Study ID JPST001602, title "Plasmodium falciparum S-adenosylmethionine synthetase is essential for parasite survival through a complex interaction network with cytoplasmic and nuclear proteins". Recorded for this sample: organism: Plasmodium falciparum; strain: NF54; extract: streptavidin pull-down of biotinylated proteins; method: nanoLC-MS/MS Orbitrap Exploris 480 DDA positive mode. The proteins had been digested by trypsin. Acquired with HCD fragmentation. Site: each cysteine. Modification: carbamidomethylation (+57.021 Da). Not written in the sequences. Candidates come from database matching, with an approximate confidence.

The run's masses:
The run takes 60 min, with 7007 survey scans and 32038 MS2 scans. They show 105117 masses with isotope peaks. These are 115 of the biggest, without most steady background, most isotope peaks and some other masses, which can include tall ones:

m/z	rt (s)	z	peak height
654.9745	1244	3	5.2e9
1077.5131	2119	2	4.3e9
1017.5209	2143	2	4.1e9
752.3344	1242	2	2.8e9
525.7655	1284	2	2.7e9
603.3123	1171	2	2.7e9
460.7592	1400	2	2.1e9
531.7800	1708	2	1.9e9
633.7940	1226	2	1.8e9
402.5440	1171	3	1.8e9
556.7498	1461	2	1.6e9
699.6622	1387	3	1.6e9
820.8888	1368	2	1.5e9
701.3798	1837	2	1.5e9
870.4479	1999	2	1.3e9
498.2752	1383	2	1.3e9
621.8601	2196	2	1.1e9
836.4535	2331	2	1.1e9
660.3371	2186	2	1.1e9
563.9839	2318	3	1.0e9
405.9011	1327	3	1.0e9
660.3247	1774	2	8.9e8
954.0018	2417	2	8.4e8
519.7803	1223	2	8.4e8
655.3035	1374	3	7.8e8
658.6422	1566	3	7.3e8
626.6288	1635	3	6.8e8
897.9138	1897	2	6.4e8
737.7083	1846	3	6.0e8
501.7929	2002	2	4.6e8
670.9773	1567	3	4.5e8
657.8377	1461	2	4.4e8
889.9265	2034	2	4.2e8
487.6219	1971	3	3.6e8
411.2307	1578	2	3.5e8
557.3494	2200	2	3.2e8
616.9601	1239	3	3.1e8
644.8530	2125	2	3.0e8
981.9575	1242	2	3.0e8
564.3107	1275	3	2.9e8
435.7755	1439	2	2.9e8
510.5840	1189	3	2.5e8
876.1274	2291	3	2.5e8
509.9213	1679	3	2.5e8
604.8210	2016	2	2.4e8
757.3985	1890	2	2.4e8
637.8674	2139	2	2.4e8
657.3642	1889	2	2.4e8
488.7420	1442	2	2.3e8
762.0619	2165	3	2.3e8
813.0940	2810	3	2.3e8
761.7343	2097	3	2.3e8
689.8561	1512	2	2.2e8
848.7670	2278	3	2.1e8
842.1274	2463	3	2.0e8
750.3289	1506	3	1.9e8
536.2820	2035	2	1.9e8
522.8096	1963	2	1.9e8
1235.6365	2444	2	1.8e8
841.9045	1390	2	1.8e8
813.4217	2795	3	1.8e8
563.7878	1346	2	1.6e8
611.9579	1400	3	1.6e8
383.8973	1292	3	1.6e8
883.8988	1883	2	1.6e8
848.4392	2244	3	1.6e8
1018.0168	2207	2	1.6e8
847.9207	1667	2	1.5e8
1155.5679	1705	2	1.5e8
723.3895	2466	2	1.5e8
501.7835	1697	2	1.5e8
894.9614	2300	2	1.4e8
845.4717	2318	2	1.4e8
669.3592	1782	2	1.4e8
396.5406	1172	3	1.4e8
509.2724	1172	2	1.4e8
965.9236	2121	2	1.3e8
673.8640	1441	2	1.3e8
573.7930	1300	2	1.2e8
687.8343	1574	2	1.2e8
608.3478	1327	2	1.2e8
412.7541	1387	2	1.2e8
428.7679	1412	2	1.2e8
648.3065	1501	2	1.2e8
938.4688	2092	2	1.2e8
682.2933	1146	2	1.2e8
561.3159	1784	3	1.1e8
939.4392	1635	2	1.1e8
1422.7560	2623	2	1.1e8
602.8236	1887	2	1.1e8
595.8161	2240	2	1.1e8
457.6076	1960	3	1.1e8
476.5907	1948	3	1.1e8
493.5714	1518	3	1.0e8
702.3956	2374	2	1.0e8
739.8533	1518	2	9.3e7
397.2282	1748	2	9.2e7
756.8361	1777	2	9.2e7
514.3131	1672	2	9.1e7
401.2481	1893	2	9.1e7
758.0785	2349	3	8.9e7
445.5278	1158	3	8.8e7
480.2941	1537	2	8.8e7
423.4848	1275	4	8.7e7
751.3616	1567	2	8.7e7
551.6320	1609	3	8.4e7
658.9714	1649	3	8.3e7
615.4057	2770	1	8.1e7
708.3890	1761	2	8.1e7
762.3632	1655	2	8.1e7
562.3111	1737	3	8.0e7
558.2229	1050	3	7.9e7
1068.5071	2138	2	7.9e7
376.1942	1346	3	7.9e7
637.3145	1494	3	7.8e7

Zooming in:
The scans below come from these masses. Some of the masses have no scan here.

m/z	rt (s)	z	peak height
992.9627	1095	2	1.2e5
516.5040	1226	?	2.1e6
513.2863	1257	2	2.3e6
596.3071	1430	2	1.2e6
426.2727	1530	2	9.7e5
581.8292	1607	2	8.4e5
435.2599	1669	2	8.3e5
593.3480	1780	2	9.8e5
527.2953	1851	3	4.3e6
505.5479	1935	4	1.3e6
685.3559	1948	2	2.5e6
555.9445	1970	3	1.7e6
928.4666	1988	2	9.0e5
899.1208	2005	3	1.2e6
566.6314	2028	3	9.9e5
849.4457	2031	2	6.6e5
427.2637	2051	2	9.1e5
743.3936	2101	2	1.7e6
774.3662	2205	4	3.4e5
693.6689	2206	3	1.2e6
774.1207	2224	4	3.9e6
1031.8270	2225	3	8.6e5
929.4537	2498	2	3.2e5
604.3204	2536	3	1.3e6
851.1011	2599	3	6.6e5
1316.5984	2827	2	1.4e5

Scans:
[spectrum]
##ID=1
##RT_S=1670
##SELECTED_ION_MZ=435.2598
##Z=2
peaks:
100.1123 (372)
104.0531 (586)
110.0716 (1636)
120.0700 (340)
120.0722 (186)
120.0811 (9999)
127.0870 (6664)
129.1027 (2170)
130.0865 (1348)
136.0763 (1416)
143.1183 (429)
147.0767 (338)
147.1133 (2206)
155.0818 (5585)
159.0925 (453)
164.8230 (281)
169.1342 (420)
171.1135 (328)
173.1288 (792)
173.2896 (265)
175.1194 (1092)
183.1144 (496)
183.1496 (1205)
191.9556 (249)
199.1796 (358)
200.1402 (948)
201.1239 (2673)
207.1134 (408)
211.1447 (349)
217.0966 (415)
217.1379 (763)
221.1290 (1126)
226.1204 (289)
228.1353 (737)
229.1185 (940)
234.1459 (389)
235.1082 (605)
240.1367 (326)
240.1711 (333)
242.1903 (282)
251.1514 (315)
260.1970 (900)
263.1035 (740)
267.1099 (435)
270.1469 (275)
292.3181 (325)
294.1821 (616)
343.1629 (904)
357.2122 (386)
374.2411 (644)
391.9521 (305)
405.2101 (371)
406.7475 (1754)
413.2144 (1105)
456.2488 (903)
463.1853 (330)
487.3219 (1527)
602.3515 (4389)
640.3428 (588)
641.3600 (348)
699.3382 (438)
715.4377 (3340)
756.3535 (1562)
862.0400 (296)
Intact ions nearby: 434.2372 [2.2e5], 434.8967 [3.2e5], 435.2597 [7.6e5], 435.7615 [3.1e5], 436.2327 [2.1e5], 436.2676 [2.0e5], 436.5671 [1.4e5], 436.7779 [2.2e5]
Proposed peptides:
1. GPIDLNLK (prob. 99%)
Peak labels: 127.0870 = a2; 129.1027 = y1-H2O; 130.0865 = y1-NH3; 147.1133 = y1; 155.0818 = b2; 183.1496 = int(PI-CO); 200.1402 = int(LN-CO); 201.1239 = int(ID-CO); 211.1447 = int(PI); 228.1353 = int(LN); 229.1185 = int(ID); 240.1711 = a3; 260.1970 = y2; 343.1629 = int(DLN); 357.2122 = y3-NH3; 374.2411 = y3; 406.7475 = y7++; 456.2488 = int(IDLN); 487.3219 = y4; 602.3515 = y5; 715.4377 = y6

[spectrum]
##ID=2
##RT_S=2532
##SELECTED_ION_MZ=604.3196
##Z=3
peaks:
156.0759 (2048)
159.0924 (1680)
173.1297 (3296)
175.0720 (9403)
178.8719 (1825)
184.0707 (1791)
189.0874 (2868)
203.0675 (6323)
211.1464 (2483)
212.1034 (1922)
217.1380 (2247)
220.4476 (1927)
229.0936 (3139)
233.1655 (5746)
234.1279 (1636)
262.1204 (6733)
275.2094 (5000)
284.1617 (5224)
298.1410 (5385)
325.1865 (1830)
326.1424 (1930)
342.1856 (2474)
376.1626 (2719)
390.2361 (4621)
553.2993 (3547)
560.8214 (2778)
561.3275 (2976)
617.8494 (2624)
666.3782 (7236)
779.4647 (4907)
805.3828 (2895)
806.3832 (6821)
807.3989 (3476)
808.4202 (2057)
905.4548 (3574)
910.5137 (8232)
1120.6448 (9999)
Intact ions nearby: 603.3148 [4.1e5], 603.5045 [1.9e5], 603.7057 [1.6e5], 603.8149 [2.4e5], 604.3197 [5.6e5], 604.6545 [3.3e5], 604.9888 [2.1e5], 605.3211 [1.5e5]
Proposed peptides:
1. DSLFNNPLMILYDKK (prob. 99%)
Peak labels: 175.0720 = a2; 203.0675 = b2; 211.1464 = int(PL); 212.1034 = int(NP); 229.0936 = int(NN); 262.1204 = int(FN); 275.2094 = y2; 298.1410 = b3-H2O; 325.1865 = y5-NH3++; 342.1856 = int(PLM); 376.1626 = int(FNN); 390.2361 = y3; 553.2993 = y4; 560.8214 = y9++; 561.3275 = y9++ M+1; 617.8494 = y10++; 666.3782 = y5; 779.4647 = y6; 910.5137 = y7; 1120.6448 = y9

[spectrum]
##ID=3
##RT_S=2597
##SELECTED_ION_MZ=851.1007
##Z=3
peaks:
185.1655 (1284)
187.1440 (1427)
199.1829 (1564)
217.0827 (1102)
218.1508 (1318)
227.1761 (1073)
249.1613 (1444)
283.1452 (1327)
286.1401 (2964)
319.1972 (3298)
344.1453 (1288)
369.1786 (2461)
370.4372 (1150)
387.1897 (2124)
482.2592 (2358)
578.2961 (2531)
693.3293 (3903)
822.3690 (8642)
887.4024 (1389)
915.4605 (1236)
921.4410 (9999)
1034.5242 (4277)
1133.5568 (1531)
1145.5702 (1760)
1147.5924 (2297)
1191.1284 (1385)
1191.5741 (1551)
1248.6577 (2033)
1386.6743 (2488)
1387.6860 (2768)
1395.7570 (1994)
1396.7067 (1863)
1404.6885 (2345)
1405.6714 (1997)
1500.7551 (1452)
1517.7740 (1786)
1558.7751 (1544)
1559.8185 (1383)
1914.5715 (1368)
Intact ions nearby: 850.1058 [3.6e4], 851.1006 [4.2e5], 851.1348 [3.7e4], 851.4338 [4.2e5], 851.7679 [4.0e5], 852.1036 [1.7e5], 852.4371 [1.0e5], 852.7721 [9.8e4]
Proposed peptides:
1. AVDTILENHYFTLIVEDMQTAK (prob. 99%)
Peak labels: 199.1829 = int(IL-CO); 217.0827 = int(DT); 218.1508 = y2; 227.1761 = int(IL); 286.1401 = b3; 319.1972 = y3; 344.1453 = int(VED); 369.1786 = b4-H2O; 387.1897 = b4; 482.2592 = b5-H2O; 578.2961 = y5; 693.3293 = y6; 822.3690 = y7; 921.4410 = y8; 1034.5242 = y9; 1147.5924 = y10; 1248.6577 = y11; 1386.6743 = b12-H2O; 1387.6860 = b12-H2O M+1; 1404.6885 = b12; 1500.7551 = b13-NH3; 1517.7740 = b13; 1558.7751 = y13

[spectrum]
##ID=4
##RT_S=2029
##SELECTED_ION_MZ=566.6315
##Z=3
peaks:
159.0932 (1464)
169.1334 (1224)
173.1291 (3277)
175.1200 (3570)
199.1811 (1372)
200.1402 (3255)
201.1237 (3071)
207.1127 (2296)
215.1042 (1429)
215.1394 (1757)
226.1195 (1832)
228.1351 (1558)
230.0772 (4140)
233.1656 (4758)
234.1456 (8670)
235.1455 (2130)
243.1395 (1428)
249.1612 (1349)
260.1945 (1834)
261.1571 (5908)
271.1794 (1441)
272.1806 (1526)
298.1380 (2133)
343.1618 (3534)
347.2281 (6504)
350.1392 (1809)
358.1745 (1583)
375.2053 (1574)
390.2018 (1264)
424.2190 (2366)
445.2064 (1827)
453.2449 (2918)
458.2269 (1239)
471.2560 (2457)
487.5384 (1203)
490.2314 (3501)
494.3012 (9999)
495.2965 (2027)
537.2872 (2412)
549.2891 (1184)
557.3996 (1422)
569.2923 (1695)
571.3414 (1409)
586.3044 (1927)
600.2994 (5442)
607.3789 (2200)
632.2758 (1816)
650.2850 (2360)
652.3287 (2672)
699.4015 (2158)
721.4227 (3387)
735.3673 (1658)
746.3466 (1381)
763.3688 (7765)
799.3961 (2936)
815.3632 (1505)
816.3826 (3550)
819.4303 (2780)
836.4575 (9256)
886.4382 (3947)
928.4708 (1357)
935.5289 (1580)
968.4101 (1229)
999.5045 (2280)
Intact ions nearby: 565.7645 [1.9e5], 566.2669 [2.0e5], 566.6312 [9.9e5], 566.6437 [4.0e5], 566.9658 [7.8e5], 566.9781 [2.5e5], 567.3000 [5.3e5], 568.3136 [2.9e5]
Proposed peptides:
1. DNKIEYVDNIFLSK (prob. 99%)
Peak labels: 230.0772 = b2; 234.1456 = y2; 343.1618 = int(DNI); 347.2281 = y3; 358.1745 = b3; 375.2053 = int(NIF); 453.2449 = b4-H2O; 471.2560 = b4; 490.2314 = int(DNIF); 494.3012 = y4; 600.2994 = b5; 607.3789 = y5; 721.4227 = y6; 735.3673 = a6; 746.3466 = b6-NH3; 763.3688 = b6; 819.4303 = y7-NH3; 836.4575 = y7; 935.5289 = y8

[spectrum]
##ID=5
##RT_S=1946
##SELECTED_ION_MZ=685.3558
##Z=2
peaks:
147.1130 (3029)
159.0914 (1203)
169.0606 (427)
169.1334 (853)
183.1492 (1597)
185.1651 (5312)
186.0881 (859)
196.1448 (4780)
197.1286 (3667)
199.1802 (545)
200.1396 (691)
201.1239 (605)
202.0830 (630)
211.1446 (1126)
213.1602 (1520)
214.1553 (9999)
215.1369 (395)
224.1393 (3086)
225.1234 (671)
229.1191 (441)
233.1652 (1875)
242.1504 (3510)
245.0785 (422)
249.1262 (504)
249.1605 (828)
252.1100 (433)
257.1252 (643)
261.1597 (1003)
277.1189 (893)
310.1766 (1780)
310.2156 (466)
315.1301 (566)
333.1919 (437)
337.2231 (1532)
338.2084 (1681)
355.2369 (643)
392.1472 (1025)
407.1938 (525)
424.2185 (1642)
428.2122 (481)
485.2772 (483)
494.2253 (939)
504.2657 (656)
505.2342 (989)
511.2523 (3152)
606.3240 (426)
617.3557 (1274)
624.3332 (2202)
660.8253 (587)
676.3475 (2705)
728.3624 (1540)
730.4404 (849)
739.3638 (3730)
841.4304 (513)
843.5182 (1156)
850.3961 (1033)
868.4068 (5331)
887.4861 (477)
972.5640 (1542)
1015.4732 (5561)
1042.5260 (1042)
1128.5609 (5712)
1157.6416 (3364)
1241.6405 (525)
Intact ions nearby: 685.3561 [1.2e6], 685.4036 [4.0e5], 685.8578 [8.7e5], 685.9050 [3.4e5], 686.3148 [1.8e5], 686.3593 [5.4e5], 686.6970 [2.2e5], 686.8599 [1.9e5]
Proposed peptides:
1. QILFEDISNYK (prob. 99%)
Peak labels: 147.1130 = y1; 201.1239 = int(IS); 202.0830 = int(SN); 214.1553 = a2; 224.1393 = b2-H2O; 225.1234 = b2-NH3; 229.1191 = int(DI); 233.1652 = int(LF-CO); 242.1504 = b2; 245.0785 = int(ED); 249.1262 = int(FE-CO); 261.1597 = int(LF); 277.1189 = int(FE); 310.1766 = y2; 337.2231 = b3-H2O; 338.2084 = b3-NH3; 355.2369 = b3; 392.1472 = int(FED); 407.1938 = y3-NH3; 424.2185 = y3; 485.2772 = b4-NH3; 494.2253 = y4-NH3; 511.2523 = y4; 606.3240 = y5-H2O; 624.3332 = y5; 676.3475 = precursor-H2O++; 728.3624 = b6-H2O; 739.3638 = y6; 850.3961 = y7-H2O; 868.4068 = y7; 1015.4732 = y8; 1042.5260 = b9-H2O; 1128.5609 = y9; 1241.6405 = y10

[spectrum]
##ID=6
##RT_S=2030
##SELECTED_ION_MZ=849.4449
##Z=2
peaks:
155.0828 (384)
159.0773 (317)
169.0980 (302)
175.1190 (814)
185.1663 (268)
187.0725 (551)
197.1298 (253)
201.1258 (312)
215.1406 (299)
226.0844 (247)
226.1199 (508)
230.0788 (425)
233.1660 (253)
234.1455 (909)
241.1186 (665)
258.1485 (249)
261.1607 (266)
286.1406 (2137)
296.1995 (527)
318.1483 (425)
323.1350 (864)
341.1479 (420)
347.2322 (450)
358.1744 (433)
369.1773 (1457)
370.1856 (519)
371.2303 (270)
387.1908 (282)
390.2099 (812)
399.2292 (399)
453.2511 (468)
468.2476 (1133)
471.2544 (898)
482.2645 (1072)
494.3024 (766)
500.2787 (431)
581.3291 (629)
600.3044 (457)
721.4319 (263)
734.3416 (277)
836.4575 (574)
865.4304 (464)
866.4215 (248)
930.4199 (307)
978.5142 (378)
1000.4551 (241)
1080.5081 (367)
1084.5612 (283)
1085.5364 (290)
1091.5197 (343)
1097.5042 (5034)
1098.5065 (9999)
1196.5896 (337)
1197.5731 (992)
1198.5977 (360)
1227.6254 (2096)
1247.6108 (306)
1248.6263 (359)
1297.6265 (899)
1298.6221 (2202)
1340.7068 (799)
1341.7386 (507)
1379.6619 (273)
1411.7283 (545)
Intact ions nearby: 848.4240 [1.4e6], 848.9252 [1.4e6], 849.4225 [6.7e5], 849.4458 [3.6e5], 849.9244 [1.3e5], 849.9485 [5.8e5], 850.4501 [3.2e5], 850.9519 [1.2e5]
Same neutral mass as scan 4, in a different charge state and at about the same time. Shared peaks include scan 4's b3, b4, b5, y2, y3, y4, y6 and y7.
Proposed peptides:
1. DNKIEYVDNIFLSK (prob. 99%)
Peak labels: 230.0788 = b2; 234.1455 = y2; 341.1479 = b3-NH3; 347.2322 = y3; 358.1744 = b3; 453.2511 = b4-H2O; 471.2544 = b4; 494.3024 = y4; 600.3044 = b5; 721.4319 = y6; 836.4575 = y7; 1091.5197 = b9; 1227.6254 = y10; 1340.7068 = y11

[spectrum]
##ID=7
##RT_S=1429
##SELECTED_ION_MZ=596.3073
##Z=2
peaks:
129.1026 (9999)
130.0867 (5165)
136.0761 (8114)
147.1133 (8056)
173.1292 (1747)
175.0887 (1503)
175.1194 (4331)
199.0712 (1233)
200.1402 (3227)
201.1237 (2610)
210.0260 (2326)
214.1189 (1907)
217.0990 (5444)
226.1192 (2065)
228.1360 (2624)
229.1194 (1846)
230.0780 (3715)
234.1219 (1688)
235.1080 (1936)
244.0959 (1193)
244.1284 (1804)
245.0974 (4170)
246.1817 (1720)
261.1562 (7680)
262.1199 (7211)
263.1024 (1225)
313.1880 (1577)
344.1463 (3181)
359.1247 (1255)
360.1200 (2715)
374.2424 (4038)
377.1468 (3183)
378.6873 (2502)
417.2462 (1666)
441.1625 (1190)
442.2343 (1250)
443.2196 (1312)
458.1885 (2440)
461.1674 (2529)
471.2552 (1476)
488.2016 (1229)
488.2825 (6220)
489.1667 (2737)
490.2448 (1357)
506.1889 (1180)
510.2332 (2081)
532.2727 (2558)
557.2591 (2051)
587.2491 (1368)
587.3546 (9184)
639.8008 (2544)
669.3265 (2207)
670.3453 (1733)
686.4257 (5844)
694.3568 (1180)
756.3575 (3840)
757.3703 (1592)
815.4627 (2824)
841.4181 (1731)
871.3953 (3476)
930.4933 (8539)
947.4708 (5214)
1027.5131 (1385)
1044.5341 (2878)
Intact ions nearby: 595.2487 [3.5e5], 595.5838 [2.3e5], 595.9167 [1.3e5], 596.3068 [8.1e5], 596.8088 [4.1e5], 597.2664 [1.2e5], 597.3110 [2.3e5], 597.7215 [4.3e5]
Proposed peptides:
1. FNDEVVNINK (prob. 99%)
Peak labels: 129.1026 = y1-H2O; 130.0867 = y1-NH3; 147.1133 = y1; 200.1402 = int(NI-CO); 201.1237 = int(EV-CO); 214.1189 = int(VN); 228.1360 = int(NI); 229.1194 = int(EV); 230.0780 = int(ND); 234.1219 = a2; 244.1284 = y2-NH3; 261.1562 = y2; 262.1199 = b2; 313.1880 = int(VVN); 344.1463 = int(DEV); 360.1200 = b3-NH3; 374.2424 = y3; 377.1468 = b3; 442.2343 = int(EVVN); 458.1885 = int(NDEV); 471.2552 = y4-NH3; 488.2825 = y4; 489.1667 = b4-NH3; 506.1889 = b4; 587.2491 = b5-H2O; 587.3546 = y5; 686.4257 = y6; 815.4627 = y7; 930.4933 = y8; 1027.5131 = y9-NH3; 1044.5341 = y9

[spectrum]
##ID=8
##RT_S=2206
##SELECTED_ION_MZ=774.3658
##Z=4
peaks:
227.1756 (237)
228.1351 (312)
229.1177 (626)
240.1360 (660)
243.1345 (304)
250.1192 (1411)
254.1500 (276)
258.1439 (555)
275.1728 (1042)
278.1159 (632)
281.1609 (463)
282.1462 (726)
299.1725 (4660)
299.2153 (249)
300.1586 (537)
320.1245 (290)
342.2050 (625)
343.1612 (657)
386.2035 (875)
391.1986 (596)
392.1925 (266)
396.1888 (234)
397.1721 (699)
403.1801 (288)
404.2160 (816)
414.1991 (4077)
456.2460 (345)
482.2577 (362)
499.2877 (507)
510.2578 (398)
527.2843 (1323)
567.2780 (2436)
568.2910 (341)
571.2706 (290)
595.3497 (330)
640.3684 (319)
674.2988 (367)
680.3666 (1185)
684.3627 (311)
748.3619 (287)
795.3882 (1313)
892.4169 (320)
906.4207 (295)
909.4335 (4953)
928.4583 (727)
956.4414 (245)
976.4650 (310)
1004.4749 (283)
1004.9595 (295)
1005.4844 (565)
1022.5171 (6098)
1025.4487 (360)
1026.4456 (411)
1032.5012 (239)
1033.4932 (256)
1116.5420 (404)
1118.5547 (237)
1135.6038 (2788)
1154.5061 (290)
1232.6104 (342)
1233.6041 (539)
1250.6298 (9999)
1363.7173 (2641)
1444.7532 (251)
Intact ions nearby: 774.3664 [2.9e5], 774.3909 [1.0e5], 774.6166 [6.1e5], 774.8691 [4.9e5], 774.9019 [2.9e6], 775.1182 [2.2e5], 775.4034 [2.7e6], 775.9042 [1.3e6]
Proposed peptides:
1. NYISSLDYLNTLEVDSLEN(+0.98)HVHETCK (prob. 55%)
2. anything else (prob. 45%)
Peak labels: 250.1192 = a2; 278.1159 = b2; 391.1986 = b3; 674.2988 = y5; 892.4169 = y7-H2O; 956.4414 = b8; 1004.4749 = y17-H2O++; 1004.9595 = y17-NH3++; 1025.4487 = y8; 1026.4456 = y8 M+1; 1154.5061 = y9

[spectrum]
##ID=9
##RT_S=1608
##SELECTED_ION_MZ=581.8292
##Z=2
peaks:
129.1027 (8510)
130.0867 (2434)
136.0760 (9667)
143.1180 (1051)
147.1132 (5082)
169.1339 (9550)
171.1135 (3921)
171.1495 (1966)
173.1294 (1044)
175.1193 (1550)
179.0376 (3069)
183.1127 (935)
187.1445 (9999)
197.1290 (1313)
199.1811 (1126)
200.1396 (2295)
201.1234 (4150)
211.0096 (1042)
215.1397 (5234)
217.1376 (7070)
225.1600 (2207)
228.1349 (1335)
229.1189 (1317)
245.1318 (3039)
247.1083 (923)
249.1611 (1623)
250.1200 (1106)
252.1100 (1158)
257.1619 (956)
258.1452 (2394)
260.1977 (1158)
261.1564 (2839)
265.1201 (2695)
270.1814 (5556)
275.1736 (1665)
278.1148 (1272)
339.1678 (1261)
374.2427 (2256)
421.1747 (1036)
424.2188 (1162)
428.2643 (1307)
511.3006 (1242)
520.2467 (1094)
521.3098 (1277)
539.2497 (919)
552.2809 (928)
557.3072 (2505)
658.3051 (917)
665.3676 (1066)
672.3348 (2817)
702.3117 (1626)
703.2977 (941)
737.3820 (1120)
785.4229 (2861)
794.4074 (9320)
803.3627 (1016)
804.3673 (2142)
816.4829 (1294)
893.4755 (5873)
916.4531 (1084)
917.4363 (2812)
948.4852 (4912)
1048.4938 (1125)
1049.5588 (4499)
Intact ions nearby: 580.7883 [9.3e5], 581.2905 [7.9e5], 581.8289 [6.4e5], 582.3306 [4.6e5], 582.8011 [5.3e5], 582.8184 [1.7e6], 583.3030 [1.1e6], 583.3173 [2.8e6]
Proposed peptides:
1. IGVVGSEFVQK (prob. 99%)
Peak labels: 129.1027 = y1-H2O; 130.0867 = y1-NH3; 143.1180 = a2; 147.1132 = y1; 171.1135 = b2; 257.1619 = y2-H2O; 258.1452 = y2-NH3; 270.1814 = b3; 275.1736 = y2; 374.2427 = y3; 421.1747 = int(GSEF); 521.3098 = y4; 737.3820 = y6; 794.4074 = y7; 893.4755 = y8; 1049.5588 = y10

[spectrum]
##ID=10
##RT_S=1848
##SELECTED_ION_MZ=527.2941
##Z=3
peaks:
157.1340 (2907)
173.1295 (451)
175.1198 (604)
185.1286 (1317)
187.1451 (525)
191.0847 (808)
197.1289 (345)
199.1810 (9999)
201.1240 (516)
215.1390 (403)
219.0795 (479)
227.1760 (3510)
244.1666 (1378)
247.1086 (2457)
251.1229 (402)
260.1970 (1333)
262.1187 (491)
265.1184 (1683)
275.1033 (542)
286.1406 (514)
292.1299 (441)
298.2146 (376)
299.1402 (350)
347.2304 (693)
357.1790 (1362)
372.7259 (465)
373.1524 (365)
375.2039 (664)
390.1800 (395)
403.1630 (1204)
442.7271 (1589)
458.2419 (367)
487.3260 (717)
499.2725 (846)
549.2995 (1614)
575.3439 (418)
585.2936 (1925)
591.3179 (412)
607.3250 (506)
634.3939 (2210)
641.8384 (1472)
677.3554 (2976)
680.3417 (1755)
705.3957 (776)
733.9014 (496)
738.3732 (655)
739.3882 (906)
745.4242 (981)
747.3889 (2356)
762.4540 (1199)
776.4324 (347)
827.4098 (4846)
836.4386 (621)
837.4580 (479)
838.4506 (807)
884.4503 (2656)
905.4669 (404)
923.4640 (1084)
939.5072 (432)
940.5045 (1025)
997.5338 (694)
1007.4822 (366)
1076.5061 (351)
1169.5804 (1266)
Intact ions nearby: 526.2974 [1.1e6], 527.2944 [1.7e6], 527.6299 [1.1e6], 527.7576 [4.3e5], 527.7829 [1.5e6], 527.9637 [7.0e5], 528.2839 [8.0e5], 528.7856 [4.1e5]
Proposed peptides:
1. IIAIGDIHGDVESLK (prob. 99%)
Peak labels: 157.1340 = int(IA-CO); 173.1295 = int(SL-CO); 185.1286 = int(IA); 199.1810 = a2; 201.1240 = int(SL); 227.1760 = b2; 260.1970 = y2; 286.1406 = int(IGD); 298.2146 = b3; 347.2304 = y3; 357.1790 = int(AIGD); 442.7271 = y8++; 499.2725 = y9++; 575.3439 = y5; 585.2936 = y11++; 641.8384 = y12++; 677.3554 = y13++; 733.9014 = y14++; 747.3889 = y7; 884.4503 = y8; 997.5338 = y9; 1169.5804 = y11

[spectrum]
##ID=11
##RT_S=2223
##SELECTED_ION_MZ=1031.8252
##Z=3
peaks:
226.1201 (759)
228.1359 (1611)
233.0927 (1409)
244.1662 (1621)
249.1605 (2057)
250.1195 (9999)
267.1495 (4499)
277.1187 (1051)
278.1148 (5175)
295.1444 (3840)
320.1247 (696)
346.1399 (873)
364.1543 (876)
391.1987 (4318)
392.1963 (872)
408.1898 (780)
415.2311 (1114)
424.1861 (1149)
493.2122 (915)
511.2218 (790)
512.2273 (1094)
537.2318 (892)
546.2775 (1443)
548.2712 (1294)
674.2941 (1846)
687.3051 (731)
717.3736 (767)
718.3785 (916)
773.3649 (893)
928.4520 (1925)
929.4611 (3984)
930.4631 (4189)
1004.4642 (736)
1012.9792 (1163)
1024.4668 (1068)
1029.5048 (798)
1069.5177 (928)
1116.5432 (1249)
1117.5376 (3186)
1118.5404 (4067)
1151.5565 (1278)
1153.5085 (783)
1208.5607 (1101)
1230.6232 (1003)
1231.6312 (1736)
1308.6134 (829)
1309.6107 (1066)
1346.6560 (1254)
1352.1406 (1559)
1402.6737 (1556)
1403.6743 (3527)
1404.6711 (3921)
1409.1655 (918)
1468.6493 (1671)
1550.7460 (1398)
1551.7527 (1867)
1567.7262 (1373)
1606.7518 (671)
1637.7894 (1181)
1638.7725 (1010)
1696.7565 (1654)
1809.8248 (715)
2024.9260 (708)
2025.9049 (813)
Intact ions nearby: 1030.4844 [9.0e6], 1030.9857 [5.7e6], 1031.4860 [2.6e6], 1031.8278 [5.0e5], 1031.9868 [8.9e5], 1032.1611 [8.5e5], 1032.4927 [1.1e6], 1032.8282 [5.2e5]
Proposed peptides:
1. NYISSLDYLNTLEVDSLENHVHETCK (prob. 99%)
Peak labels: 250.1195 = a2; 278.1148 = b2; 391.1987 = b3; 408.1898 = y3; 537.2318 = y4; 674.2941 = y5; 773.3649 = y6; 1004.4642 = y17-NH3++; 1012.9792 = y17++; 1024.4668 = y8; 1069.5177 = b9; 1153.5085 = y9; 1208.5607 = y20++; 1308.6134 = y22++; 1352.1406 = y23++; 1468.6493 = y12; 1567.7262 = y13; 1696.7565 = y14; 1809.8248 = y15; 2024.9260 = y17

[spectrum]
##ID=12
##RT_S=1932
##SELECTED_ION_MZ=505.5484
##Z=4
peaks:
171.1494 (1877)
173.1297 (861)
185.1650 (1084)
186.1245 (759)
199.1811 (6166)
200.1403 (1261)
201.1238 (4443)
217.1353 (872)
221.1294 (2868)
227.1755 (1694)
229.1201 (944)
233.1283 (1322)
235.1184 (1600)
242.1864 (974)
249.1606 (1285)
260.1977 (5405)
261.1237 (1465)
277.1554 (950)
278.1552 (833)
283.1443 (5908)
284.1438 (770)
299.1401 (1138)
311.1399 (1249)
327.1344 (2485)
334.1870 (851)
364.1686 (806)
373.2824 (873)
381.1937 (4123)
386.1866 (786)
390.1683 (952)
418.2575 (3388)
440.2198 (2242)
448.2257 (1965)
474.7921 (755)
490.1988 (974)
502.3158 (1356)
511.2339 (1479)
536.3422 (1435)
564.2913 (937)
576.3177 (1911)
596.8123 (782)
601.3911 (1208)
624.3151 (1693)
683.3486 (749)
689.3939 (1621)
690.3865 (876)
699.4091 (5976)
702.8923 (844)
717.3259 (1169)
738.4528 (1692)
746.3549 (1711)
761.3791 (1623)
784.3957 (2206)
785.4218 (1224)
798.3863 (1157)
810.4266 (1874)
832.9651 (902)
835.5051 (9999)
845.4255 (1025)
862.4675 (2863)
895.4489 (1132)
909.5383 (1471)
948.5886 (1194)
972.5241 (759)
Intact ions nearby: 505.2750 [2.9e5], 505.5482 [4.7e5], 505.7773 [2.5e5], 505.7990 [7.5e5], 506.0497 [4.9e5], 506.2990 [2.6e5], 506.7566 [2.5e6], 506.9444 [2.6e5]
Proposed peptides:
1. IIKPYENNVIPHVLEIK (prob. 98%)
Peak labels: 199.1811 = a2; 227.1755 = b2; 242.1864 = y2-H2O; 260.1977 = y2; 334.1870 = int(PHV); 390.1683 = int(PYE); 418.2575 = y7++; 474.7921 = y8++; 502.3158 = y4; 576.3177 = int(PHVLE); 601.3911 = y5; 702.8923 = y12++; 717.3259 = int(PYENNV); 738.4528 = y6; 832.9651 = y14++; 835.5051 = y7; 948.5886 = y8; 972.5241 = b8

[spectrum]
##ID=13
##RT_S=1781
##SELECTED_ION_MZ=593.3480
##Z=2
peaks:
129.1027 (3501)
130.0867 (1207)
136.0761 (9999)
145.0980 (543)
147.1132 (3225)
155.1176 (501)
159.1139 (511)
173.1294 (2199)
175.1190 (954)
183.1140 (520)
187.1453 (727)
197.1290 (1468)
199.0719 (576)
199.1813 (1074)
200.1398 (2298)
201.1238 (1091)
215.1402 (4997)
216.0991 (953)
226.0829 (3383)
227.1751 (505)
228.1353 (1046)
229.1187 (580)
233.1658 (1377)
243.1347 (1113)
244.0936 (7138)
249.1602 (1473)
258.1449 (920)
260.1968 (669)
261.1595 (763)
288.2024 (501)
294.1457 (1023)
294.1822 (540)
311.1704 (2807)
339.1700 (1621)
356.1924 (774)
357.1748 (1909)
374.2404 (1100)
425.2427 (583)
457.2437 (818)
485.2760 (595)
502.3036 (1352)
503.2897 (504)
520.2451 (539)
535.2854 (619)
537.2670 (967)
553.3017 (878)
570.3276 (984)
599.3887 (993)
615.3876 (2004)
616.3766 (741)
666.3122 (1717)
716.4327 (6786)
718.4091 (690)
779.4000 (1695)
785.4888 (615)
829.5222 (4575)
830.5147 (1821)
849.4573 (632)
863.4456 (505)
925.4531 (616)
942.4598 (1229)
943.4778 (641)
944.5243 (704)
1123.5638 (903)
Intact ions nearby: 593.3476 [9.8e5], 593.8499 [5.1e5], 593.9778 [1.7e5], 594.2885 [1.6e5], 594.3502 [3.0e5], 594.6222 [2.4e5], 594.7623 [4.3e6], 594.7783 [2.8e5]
Proposed peptides:
1. ENIITLQNIK (prob. 99%)
Peak labels: 129.1027 = y1-H2O; 130.0867 = y1-NH3; 147.1132 = y1; 216.0991 = a2; 226.0829 = b2-H2O; 244.0936 = b2; 260.1968 = y2; 339.1700 = b3-H2O; 356.1924 = int(LQN); 357.1748 = b3; 374.2404 = y3; 457.2437 = int(TLQN); 485.2760 = y4-NH3; 502.3036 = y4; 553.3017 = b5-H2O; 615.3876 = y5; 716.4327 = y6; 829.5222 = y7

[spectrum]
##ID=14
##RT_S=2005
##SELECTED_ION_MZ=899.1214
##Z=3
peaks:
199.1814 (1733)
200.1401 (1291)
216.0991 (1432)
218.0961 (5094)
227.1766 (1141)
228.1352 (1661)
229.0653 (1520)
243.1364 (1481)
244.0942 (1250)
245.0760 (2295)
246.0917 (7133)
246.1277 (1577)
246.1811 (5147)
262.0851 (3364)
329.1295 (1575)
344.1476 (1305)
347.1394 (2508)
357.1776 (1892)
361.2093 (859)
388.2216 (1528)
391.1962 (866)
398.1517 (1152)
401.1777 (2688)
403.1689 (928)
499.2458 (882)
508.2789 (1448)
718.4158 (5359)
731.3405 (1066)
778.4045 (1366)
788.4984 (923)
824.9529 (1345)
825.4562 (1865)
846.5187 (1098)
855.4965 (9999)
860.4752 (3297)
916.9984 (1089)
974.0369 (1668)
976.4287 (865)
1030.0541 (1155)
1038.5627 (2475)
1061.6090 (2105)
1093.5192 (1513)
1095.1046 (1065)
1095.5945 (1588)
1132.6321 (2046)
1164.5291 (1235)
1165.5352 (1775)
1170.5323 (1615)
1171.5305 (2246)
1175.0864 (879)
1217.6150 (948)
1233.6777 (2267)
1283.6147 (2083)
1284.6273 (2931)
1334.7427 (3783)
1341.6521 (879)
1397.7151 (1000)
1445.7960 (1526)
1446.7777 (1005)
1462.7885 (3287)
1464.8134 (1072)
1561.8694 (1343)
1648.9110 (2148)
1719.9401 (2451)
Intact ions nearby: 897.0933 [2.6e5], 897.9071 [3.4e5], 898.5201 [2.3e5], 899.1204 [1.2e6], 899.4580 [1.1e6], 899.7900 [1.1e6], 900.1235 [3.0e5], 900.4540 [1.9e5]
Proposed peptides:
1. NMTCIENIASVQTTATNKPIFDVK (prob. 99%)
Peak labels: 200.1401 = int(NI-CO); 216.0991 = int(TN); 218.0961 = a2; 228.1352 = int(NI); 229.0653 = b2-NH3; 243.1364 = int(IE); 244.0942 = int(EN); 246.0917 = b2; 246.1277 = y4-NH3++; 246.1811 = y2; 262.0851 = int(TC); 329.1295 = b3-H2O; 347.1394 = b3; 357.1776 = int(IEN); 361.2093 = y3; 403.1689 = int(CIE); 508.2789 = y4; 718.4158 = y6; 824.9529 = y15++; 825.4562 = y15++ M+1; 846.5187 = y7; 860.4752 = y16++; 916.9984 = y17++; 974.0369 = y18++; 976.4287 = b8; 1030.0541 = y19-NH3++; 1038.5627 = y19++; 1061.6090 = y9; 1095.1046 = y20++; 1132.6321 = y10; 1175.0864 = y21++; 1233.6777 = y11; 1334.7427 = y12; 1462.7885 = y13; 1561.8694 = y14; 1648.9110 = y15; 1719.9401 = y16

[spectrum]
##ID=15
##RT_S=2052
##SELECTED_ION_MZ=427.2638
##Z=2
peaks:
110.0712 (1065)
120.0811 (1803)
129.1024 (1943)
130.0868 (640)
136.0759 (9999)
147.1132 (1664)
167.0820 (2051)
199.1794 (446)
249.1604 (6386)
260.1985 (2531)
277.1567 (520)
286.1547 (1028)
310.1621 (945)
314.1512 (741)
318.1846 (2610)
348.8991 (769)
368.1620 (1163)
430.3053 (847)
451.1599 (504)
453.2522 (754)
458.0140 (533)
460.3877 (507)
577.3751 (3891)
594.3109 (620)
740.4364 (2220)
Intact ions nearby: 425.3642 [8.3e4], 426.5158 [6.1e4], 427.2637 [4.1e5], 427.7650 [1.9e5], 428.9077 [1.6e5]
Proposed peptides:
1. LYFGIIK (prob. 99%)
Peak labels: 120.0811 = Imm-F; 129.1024 = y1-H2O; 130.0868 = y1-NH3; 136.0759 = Imm-Y; 147.1132 = y1; 249.1604 = a2; 260.1985 = y2; 277.1567 = b2; 318.1846 = int(FGI); 368.1620 = int(YFG); 430.3053 = y4; 577.3751 = y5; 740.4364 = y6

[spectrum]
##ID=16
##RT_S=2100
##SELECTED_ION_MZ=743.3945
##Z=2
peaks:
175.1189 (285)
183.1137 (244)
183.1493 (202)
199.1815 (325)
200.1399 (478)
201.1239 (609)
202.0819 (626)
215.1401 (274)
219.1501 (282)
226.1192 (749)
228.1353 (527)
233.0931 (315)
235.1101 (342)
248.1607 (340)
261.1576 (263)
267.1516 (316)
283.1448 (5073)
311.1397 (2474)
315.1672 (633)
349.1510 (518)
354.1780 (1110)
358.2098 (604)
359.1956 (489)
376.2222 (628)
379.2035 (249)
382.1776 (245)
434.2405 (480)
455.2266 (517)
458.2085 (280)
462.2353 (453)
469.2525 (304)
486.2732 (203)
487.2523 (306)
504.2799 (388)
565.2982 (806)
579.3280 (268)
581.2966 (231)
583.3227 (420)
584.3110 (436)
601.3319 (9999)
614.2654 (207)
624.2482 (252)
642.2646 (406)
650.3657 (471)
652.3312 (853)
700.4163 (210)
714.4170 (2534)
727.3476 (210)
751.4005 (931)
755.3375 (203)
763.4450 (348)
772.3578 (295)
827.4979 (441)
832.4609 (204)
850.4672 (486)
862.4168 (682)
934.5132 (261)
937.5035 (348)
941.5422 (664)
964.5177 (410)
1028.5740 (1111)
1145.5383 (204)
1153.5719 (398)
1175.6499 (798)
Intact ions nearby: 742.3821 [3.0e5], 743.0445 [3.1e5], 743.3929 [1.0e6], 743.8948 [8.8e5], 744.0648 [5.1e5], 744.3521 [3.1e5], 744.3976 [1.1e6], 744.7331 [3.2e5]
Proposed peptides:
1. YFFSNIIPQQTK (prob. 99%)
Peak labels: 200.1399 = int(NI-CO); 202.0819 = int(SN); 226.1192 = int(PQ); 228.1353 = int(NI); 235.1101 = int(FS); 248.1607 = y2; 283.1448 = a2; 311.1397 = b2; 315.1672 = int(SNI); 349.1510 = int(FSN); 354.1780 = int(PQQ); 358.2098 = y3-H2O; 359.1956 = y3-NH3; 376.2222 = y3; 382.1776 = int(FFS); 455.2266 = int(PQQT); 458.2085 = b3; 462.2353 = int(FSNI); 486.2732 = y4-H2O; 487.2523 = y4-NH3; 504.2799 = y4; 583.3227 = y5-H2O; 584.3110 = y5-NH3; 601.3319 = y5; 642.2646 = b5-NH3; 714.4170 = y6; 755.3375 = b6-NH3; 827.4979 = y7; 941.5422 = y8; 1028.5740 = y9; 1175.6499 = y10
Likely co-fragmented peptide: ISHAGLALSNLDTSVVSPFSSK/3 at m/z 744.06, with 201.1239 = b2; 565.2982 = y5; 579.3280 = b6; 650.3657 = b7; 652.3312 = y6; 751.4005 = y7; 763.4450 = b8; 850.4672 = y8; 937.5035 = y9; 964.5177 = b10; 1153.5719 = y11

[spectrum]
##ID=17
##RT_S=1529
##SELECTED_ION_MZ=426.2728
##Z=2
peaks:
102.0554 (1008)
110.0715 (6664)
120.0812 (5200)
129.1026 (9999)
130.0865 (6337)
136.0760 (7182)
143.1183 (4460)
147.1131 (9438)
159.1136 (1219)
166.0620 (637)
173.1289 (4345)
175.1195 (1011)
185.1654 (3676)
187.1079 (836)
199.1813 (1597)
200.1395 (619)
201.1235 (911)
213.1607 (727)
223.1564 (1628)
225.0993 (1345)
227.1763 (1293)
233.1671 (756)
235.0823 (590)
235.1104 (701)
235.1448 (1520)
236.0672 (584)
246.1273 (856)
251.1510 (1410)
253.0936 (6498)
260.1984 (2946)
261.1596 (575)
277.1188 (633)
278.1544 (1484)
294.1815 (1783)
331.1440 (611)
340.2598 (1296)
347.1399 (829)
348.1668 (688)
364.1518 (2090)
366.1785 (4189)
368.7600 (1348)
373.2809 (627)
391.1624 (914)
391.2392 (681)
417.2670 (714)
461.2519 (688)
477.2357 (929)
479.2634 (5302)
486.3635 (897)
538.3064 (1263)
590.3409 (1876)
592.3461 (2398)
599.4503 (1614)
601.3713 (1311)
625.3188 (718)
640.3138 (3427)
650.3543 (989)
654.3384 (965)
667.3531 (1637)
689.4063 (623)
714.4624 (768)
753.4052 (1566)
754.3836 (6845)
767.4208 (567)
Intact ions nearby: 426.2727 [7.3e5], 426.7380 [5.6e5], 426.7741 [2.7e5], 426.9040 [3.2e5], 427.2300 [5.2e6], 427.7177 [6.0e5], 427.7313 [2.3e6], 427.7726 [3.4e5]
Proposed peptides:
1. DHILLIK (prob. 98%)
Peak labels: 110.0715 = Imm-H; 129.1026 = y1-H2O; 130.0865 = y1-NH3; 147.1131 = y1; 225.0993 = a2; 235.0823 = b2-H2O; 253.0936 = b2; 260.1984 = y2; 340.2598 = int(ILL); 348.1668 = b3-H2O; 366.1785 = b3; 368.7600 = y6++; 373.2809 = y3; 417.2670 = precursor-H2O++; 461.2519 = b4-H2O; 479.2634 = b4; 486.3635 = y4; 592.3461 = b5; 599.4503 = y5

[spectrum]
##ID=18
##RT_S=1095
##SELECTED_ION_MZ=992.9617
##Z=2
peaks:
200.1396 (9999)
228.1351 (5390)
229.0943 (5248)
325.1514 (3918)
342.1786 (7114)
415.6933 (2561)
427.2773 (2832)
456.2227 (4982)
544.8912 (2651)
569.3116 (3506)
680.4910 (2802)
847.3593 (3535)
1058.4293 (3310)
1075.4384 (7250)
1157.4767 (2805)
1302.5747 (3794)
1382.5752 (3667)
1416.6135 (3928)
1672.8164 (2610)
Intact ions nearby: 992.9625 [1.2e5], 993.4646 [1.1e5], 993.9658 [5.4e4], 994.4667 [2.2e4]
Proposed peptides:
1. NINNINNINNNNDNNEK (prob. 90%)
Peak labels: 200.1396 = a2; 228.1351 = b2; 229.0943 = int(NN); 325.1514 = b3-NH3; 342.1786 = b3; 456.2227 = b4; 569.3116 = b5; 847.3593 = y7; 1075.4384 = y9; 1302.5747 = y11; 1416.6135 = y12

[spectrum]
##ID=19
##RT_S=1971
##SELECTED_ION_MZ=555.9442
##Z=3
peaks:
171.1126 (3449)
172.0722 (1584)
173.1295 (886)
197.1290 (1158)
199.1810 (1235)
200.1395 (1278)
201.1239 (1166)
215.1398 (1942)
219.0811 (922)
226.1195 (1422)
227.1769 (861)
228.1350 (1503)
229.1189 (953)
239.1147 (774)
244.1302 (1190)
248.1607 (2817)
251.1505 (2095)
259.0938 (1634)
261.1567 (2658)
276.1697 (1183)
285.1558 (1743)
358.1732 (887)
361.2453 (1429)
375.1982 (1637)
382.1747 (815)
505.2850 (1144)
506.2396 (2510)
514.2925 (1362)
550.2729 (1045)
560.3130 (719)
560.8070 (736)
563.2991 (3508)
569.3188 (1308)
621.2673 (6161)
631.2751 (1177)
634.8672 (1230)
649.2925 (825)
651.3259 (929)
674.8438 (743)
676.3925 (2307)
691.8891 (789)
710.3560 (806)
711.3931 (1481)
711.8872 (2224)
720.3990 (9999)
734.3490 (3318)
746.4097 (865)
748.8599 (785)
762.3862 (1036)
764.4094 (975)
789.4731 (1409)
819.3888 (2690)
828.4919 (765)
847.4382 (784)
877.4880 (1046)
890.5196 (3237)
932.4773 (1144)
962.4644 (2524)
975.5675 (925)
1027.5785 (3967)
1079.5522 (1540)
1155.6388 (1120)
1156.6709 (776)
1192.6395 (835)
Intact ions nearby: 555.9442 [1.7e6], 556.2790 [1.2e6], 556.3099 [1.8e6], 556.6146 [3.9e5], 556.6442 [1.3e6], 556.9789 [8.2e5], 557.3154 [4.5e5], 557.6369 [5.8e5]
Proposed peptides:
1. GIEEFKDIIDMNNK (prob. 99%)
Peak labels: 171.1126 = b2; 244.1302 = y2-NH3; 261.1567 = y2; 358.1732 = y3-NH3; 375.1982 = y3; 506.2396 = y4; 550.2729 = precursor-NH3+++; 621.2673 = y5; 674.8438 = y11-H2O++; 734.3490 = y6; 819.3888 = b7; 847.4382 = y7; 932.4773 = b8; 962.4644 = y8
Likely co-fragmented peptide: GGIGNIQHTLISDITK/3 at m/z 556.31, with 228.1350 = b3; 248.1607 = y2; 285.1558 = b4; 361.2453 = y3; 676.3925 = y6; 789.4731 = y7; 890.5196 = y8; 1027.5785 = y9; 1155.6388 = y10

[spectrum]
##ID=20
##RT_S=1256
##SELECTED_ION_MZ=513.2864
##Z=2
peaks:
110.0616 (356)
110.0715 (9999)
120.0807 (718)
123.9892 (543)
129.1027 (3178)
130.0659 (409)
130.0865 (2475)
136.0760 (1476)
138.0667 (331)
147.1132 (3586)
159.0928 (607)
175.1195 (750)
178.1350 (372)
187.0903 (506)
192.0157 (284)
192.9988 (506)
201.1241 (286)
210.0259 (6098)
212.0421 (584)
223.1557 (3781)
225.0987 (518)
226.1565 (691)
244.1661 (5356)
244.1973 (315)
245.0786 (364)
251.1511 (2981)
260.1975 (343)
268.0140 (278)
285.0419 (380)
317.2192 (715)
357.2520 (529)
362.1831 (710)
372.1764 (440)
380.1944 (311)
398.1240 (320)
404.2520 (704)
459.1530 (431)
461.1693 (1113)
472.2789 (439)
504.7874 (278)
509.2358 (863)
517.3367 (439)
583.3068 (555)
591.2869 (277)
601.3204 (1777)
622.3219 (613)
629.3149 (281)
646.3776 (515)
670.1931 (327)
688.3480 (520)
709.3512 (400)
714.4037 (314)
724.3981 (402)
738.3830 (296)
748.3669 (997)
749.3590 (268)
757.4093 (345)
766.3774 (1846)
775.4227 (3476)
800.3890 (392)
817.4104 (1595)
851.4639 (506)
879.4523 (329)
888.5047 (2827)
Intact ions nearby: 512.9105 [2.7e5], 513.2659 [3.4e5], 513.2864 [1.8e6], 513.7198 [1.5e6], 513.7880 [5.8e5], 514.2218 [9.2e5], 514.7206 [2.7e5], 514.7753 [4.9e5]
Proposed peptides:
1. HLEELSGIK (prob. 99%)
Peak labels: 110.0715 = Imm-H; 129.1027 = y1-H2O; 130.0865 = y1-NH3; 147.1132 = y1; 201.1241 = int(LS); 223.1557 = a2; 251.1511 = b2; 260.1975 = y2; 317.2192 = y3; 362.1831 = b3-H2O; 372.1764 = int(LEE); 380.1944 = b3; 404.2520 = y4; 509.2358 = b4; 517.3367 = y5; 622.3219 = b5; 646.3776 = y6; 709.3512 = b6; 738.3830 = a7; 748.3669 = b7-H2O; 757.4093 = y7-H2O; 766.3774 = b7; 775.4227 = y7; 851.4639 = a8; 879.4523 = b8; 888.5047 = y8

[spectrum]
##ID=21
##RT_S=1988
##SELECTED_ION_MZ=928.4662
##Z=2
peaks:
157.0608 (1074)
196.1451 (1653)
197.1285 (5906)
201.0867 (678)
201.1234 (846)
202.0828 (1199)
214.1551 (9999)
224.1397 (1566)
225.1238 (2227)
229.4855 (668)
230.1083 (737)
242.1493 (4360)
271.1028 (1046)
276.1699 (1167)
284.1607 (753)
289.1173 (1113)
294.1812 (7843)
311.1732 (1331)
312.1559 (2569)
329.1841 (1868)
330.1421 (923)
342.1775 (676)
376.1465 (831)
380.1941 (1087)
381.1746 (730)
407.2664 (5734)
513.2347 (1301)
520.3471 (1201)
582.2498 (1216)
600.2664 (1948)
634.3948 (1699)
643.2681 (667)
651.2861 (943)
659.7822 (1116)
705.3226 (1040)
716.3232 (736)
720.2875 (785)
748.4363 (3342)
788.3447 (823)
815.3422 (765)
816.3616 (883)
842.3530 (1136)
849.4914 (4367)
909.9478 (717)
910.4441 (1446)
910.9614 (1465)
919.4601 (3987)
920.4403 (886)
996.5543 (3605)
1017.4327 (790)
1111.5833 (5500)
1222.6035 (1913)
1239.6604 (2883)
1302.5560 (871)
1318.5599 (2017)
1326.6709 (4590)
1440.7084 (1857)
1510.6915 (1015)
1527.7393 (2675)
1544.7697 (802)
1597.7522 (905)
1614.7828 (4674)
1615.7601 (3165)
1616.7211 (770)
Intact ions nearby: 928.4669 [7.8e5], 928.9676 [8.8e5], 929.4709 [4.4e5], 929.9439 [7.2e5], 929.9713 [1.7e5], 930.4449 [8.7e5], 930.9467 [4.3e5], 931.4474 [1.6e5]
Proposed peptides:
1. QLSSNSQDFTNNILFK (prob. 99%)
Peak labels: 201.1234 = int(LS); 202.0828 = int(SN); 214.1551 = a2; 224.1397 = b2-H2O; 225.1238 = b2-NH3; 242.1493 = b2; 271.1028 = int(SSN-H2O); 276.1699 = y2-H2O; 289.1173 = int(SSN); 294.1812 = y2; 311.1732 = b3-H2O; 312.1559 = b3-NH3; 329.1841 = b3; 330.1421 = int(NSQ); 342.1775 = int(NNI); 376.1465 = int(SSNS); 407.2664 = y3; 513.2347 = b5-NH3; 520.3471 = y4; 600.2664 = b6-NH3; 634.3948 = y5; 748.4363 = y6; 842.3530 = b8-H2O; 849.4914 = y7; 919.4601 = precursor-H2O++; 996.5543 = y8; 1111.5833 = y9; 1222.6035 = y10-NH3; 1239.6604 = y10; 1318.5599 = b12-H2O; 1326.6709 = y11; 1440.7084 = y12; 1527.7393 = y13; 1597.7522 = y14-NH3; 1614.7828 = y14

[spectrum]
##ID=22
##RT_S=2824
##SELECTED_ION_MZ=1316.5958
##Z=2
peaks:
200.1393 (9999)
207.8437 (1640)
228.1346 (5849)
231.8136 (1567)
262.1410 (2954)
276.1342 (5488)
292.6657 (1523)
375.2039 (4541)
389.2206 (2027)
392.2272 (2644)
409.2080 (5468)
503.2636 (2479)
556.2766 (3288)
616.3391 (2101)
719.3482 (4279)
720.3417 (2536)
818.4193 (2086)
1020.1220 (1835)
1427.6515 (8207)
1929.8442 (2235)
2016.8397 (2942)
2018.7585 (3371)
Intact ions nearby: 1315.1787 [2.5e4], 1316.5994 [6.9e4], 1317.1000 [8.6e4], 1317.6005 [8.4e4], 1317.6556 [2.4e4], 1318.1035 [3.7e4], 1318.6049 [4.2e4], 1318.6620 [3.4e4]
Proposed peptides:
1. NIFQLSEDEEPYDSFVYFFDK (prob. 99%)
Peak labels: 200.1393 = a2; 228.1346 = b2; 262.1410 = y2; 276.1342 = int(FQ); 375.2039 = b3; 389.2206 = int(IFQ); 409.2080 = y3; 503.2636 = b4; 556.2766 = y4; 616.3391 = b5; 719.3482 = y5; 818.4193 = y6; 1427.6515 = y11; 2016.8397 = y16

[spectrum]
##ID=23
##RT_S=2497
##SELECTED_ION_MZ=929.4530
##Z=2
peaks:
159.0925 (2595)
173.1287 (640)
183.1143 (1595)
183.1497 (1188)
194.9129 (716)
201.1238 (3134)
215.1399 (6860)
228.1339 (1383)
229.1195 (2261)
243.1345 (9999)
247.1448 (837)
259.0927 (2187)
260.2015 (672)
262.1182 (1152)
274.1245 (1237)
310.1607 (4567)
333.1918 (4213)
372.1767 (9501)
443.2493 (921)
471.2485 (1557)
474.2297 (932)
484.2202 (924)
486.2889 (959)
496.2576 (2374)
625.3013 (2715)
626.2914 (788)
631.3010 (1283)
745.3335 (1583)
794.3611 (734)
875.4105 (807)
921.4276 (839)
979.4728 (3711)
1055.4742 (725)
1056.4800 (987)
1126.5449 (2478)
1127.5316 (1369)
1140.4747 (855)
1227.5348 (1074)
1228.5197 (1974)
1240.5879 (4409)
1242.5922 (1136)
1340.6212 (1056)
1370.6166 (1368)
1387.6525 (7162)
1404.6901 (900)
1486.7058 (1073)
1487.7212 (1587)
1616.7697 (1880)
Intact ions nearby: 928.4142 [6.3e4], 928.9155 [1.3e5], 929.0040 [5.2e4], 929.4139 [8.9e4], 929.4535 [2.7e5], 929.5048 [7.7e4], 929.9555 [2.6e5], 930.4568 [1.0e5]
Proposed peptides:
1. LEEVFNFK(+226.08)EYWK (prob. 90%)
Peak labels: 159.0925 = Imm-W; 201.1238 = int(EV-CO); 215.1399 = a2; 229.1195 = int(EV); 243.1345 = b2; 247.1448 = int(VF); 259.0927 = int(EE); 262.1182 = int(FN); 333.1918 = y2; 372.1767 = b3; 443.2493 = a4; 471.2485 = b4; 484.2202 = int(K(+226.08)E); 496.2576 = y3; 625.3013 = y4; 745.3335 = int(NFK(+226.08)E); 794.3611 = int(FK(+226.08)EY); 979.4728 = y5; 1126.5449 = y6; 1240.5879 = y7; 1370.6166 = y8-NH3; 1387.6525 = y8; 1486.7058 = y9; 1487.7212 = y9 M+1

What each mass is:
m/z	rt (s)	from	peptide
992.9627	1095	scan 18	NINNINNINNNNDNNEK
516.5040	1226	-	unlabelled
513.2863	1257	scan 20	HLEELSGIK
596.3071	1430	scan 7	FNDEVVNINK
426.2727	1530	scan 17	DHILLIK
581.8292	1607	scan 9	IGVVGSEFVQK
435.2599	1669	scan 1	GPIDLNLK
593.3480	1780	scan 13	ENIITLQNIK
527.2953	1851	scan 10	IIAIGDIHGDVESLK
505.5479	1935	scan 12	IIKPYENNVIPHVLEIK
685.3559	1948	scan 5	QILFEDISNYK
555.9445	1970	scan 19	GIEEFKDIIDMNNK
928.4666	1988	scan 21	QLSSNSQDFTNNILFK
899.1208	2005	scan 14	NMTCIENIASVQTTATNKPIFDVK
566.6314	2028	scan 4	DNKIEYVDNIFLSK
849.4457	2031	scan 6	DNKIEYVDNIFLSK
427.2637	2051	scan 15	LYFGIIK
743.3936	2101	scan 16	YFFSNIIPQQTK
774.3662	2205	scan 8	NYISSLDYLNTLEVDSLEN(+0.98)HVHETCK (uncertain)
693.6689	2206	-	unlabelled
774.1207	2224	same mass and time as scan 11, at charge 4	NYISSLDYLNTLEVDSLENHVHETCK
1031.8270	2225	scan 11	NYISSLDYLNTLEVDSLENHVHETCK
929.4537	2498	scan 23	LEEVFNFK(+226.08)EYWK
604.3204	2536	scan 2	DSLFNNPLMILYDKK
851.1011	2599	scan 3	AVDTILENHYFTLIVEDMQTAK
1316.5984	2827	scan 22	NIFQLSEDEEPYDSFVYFFDK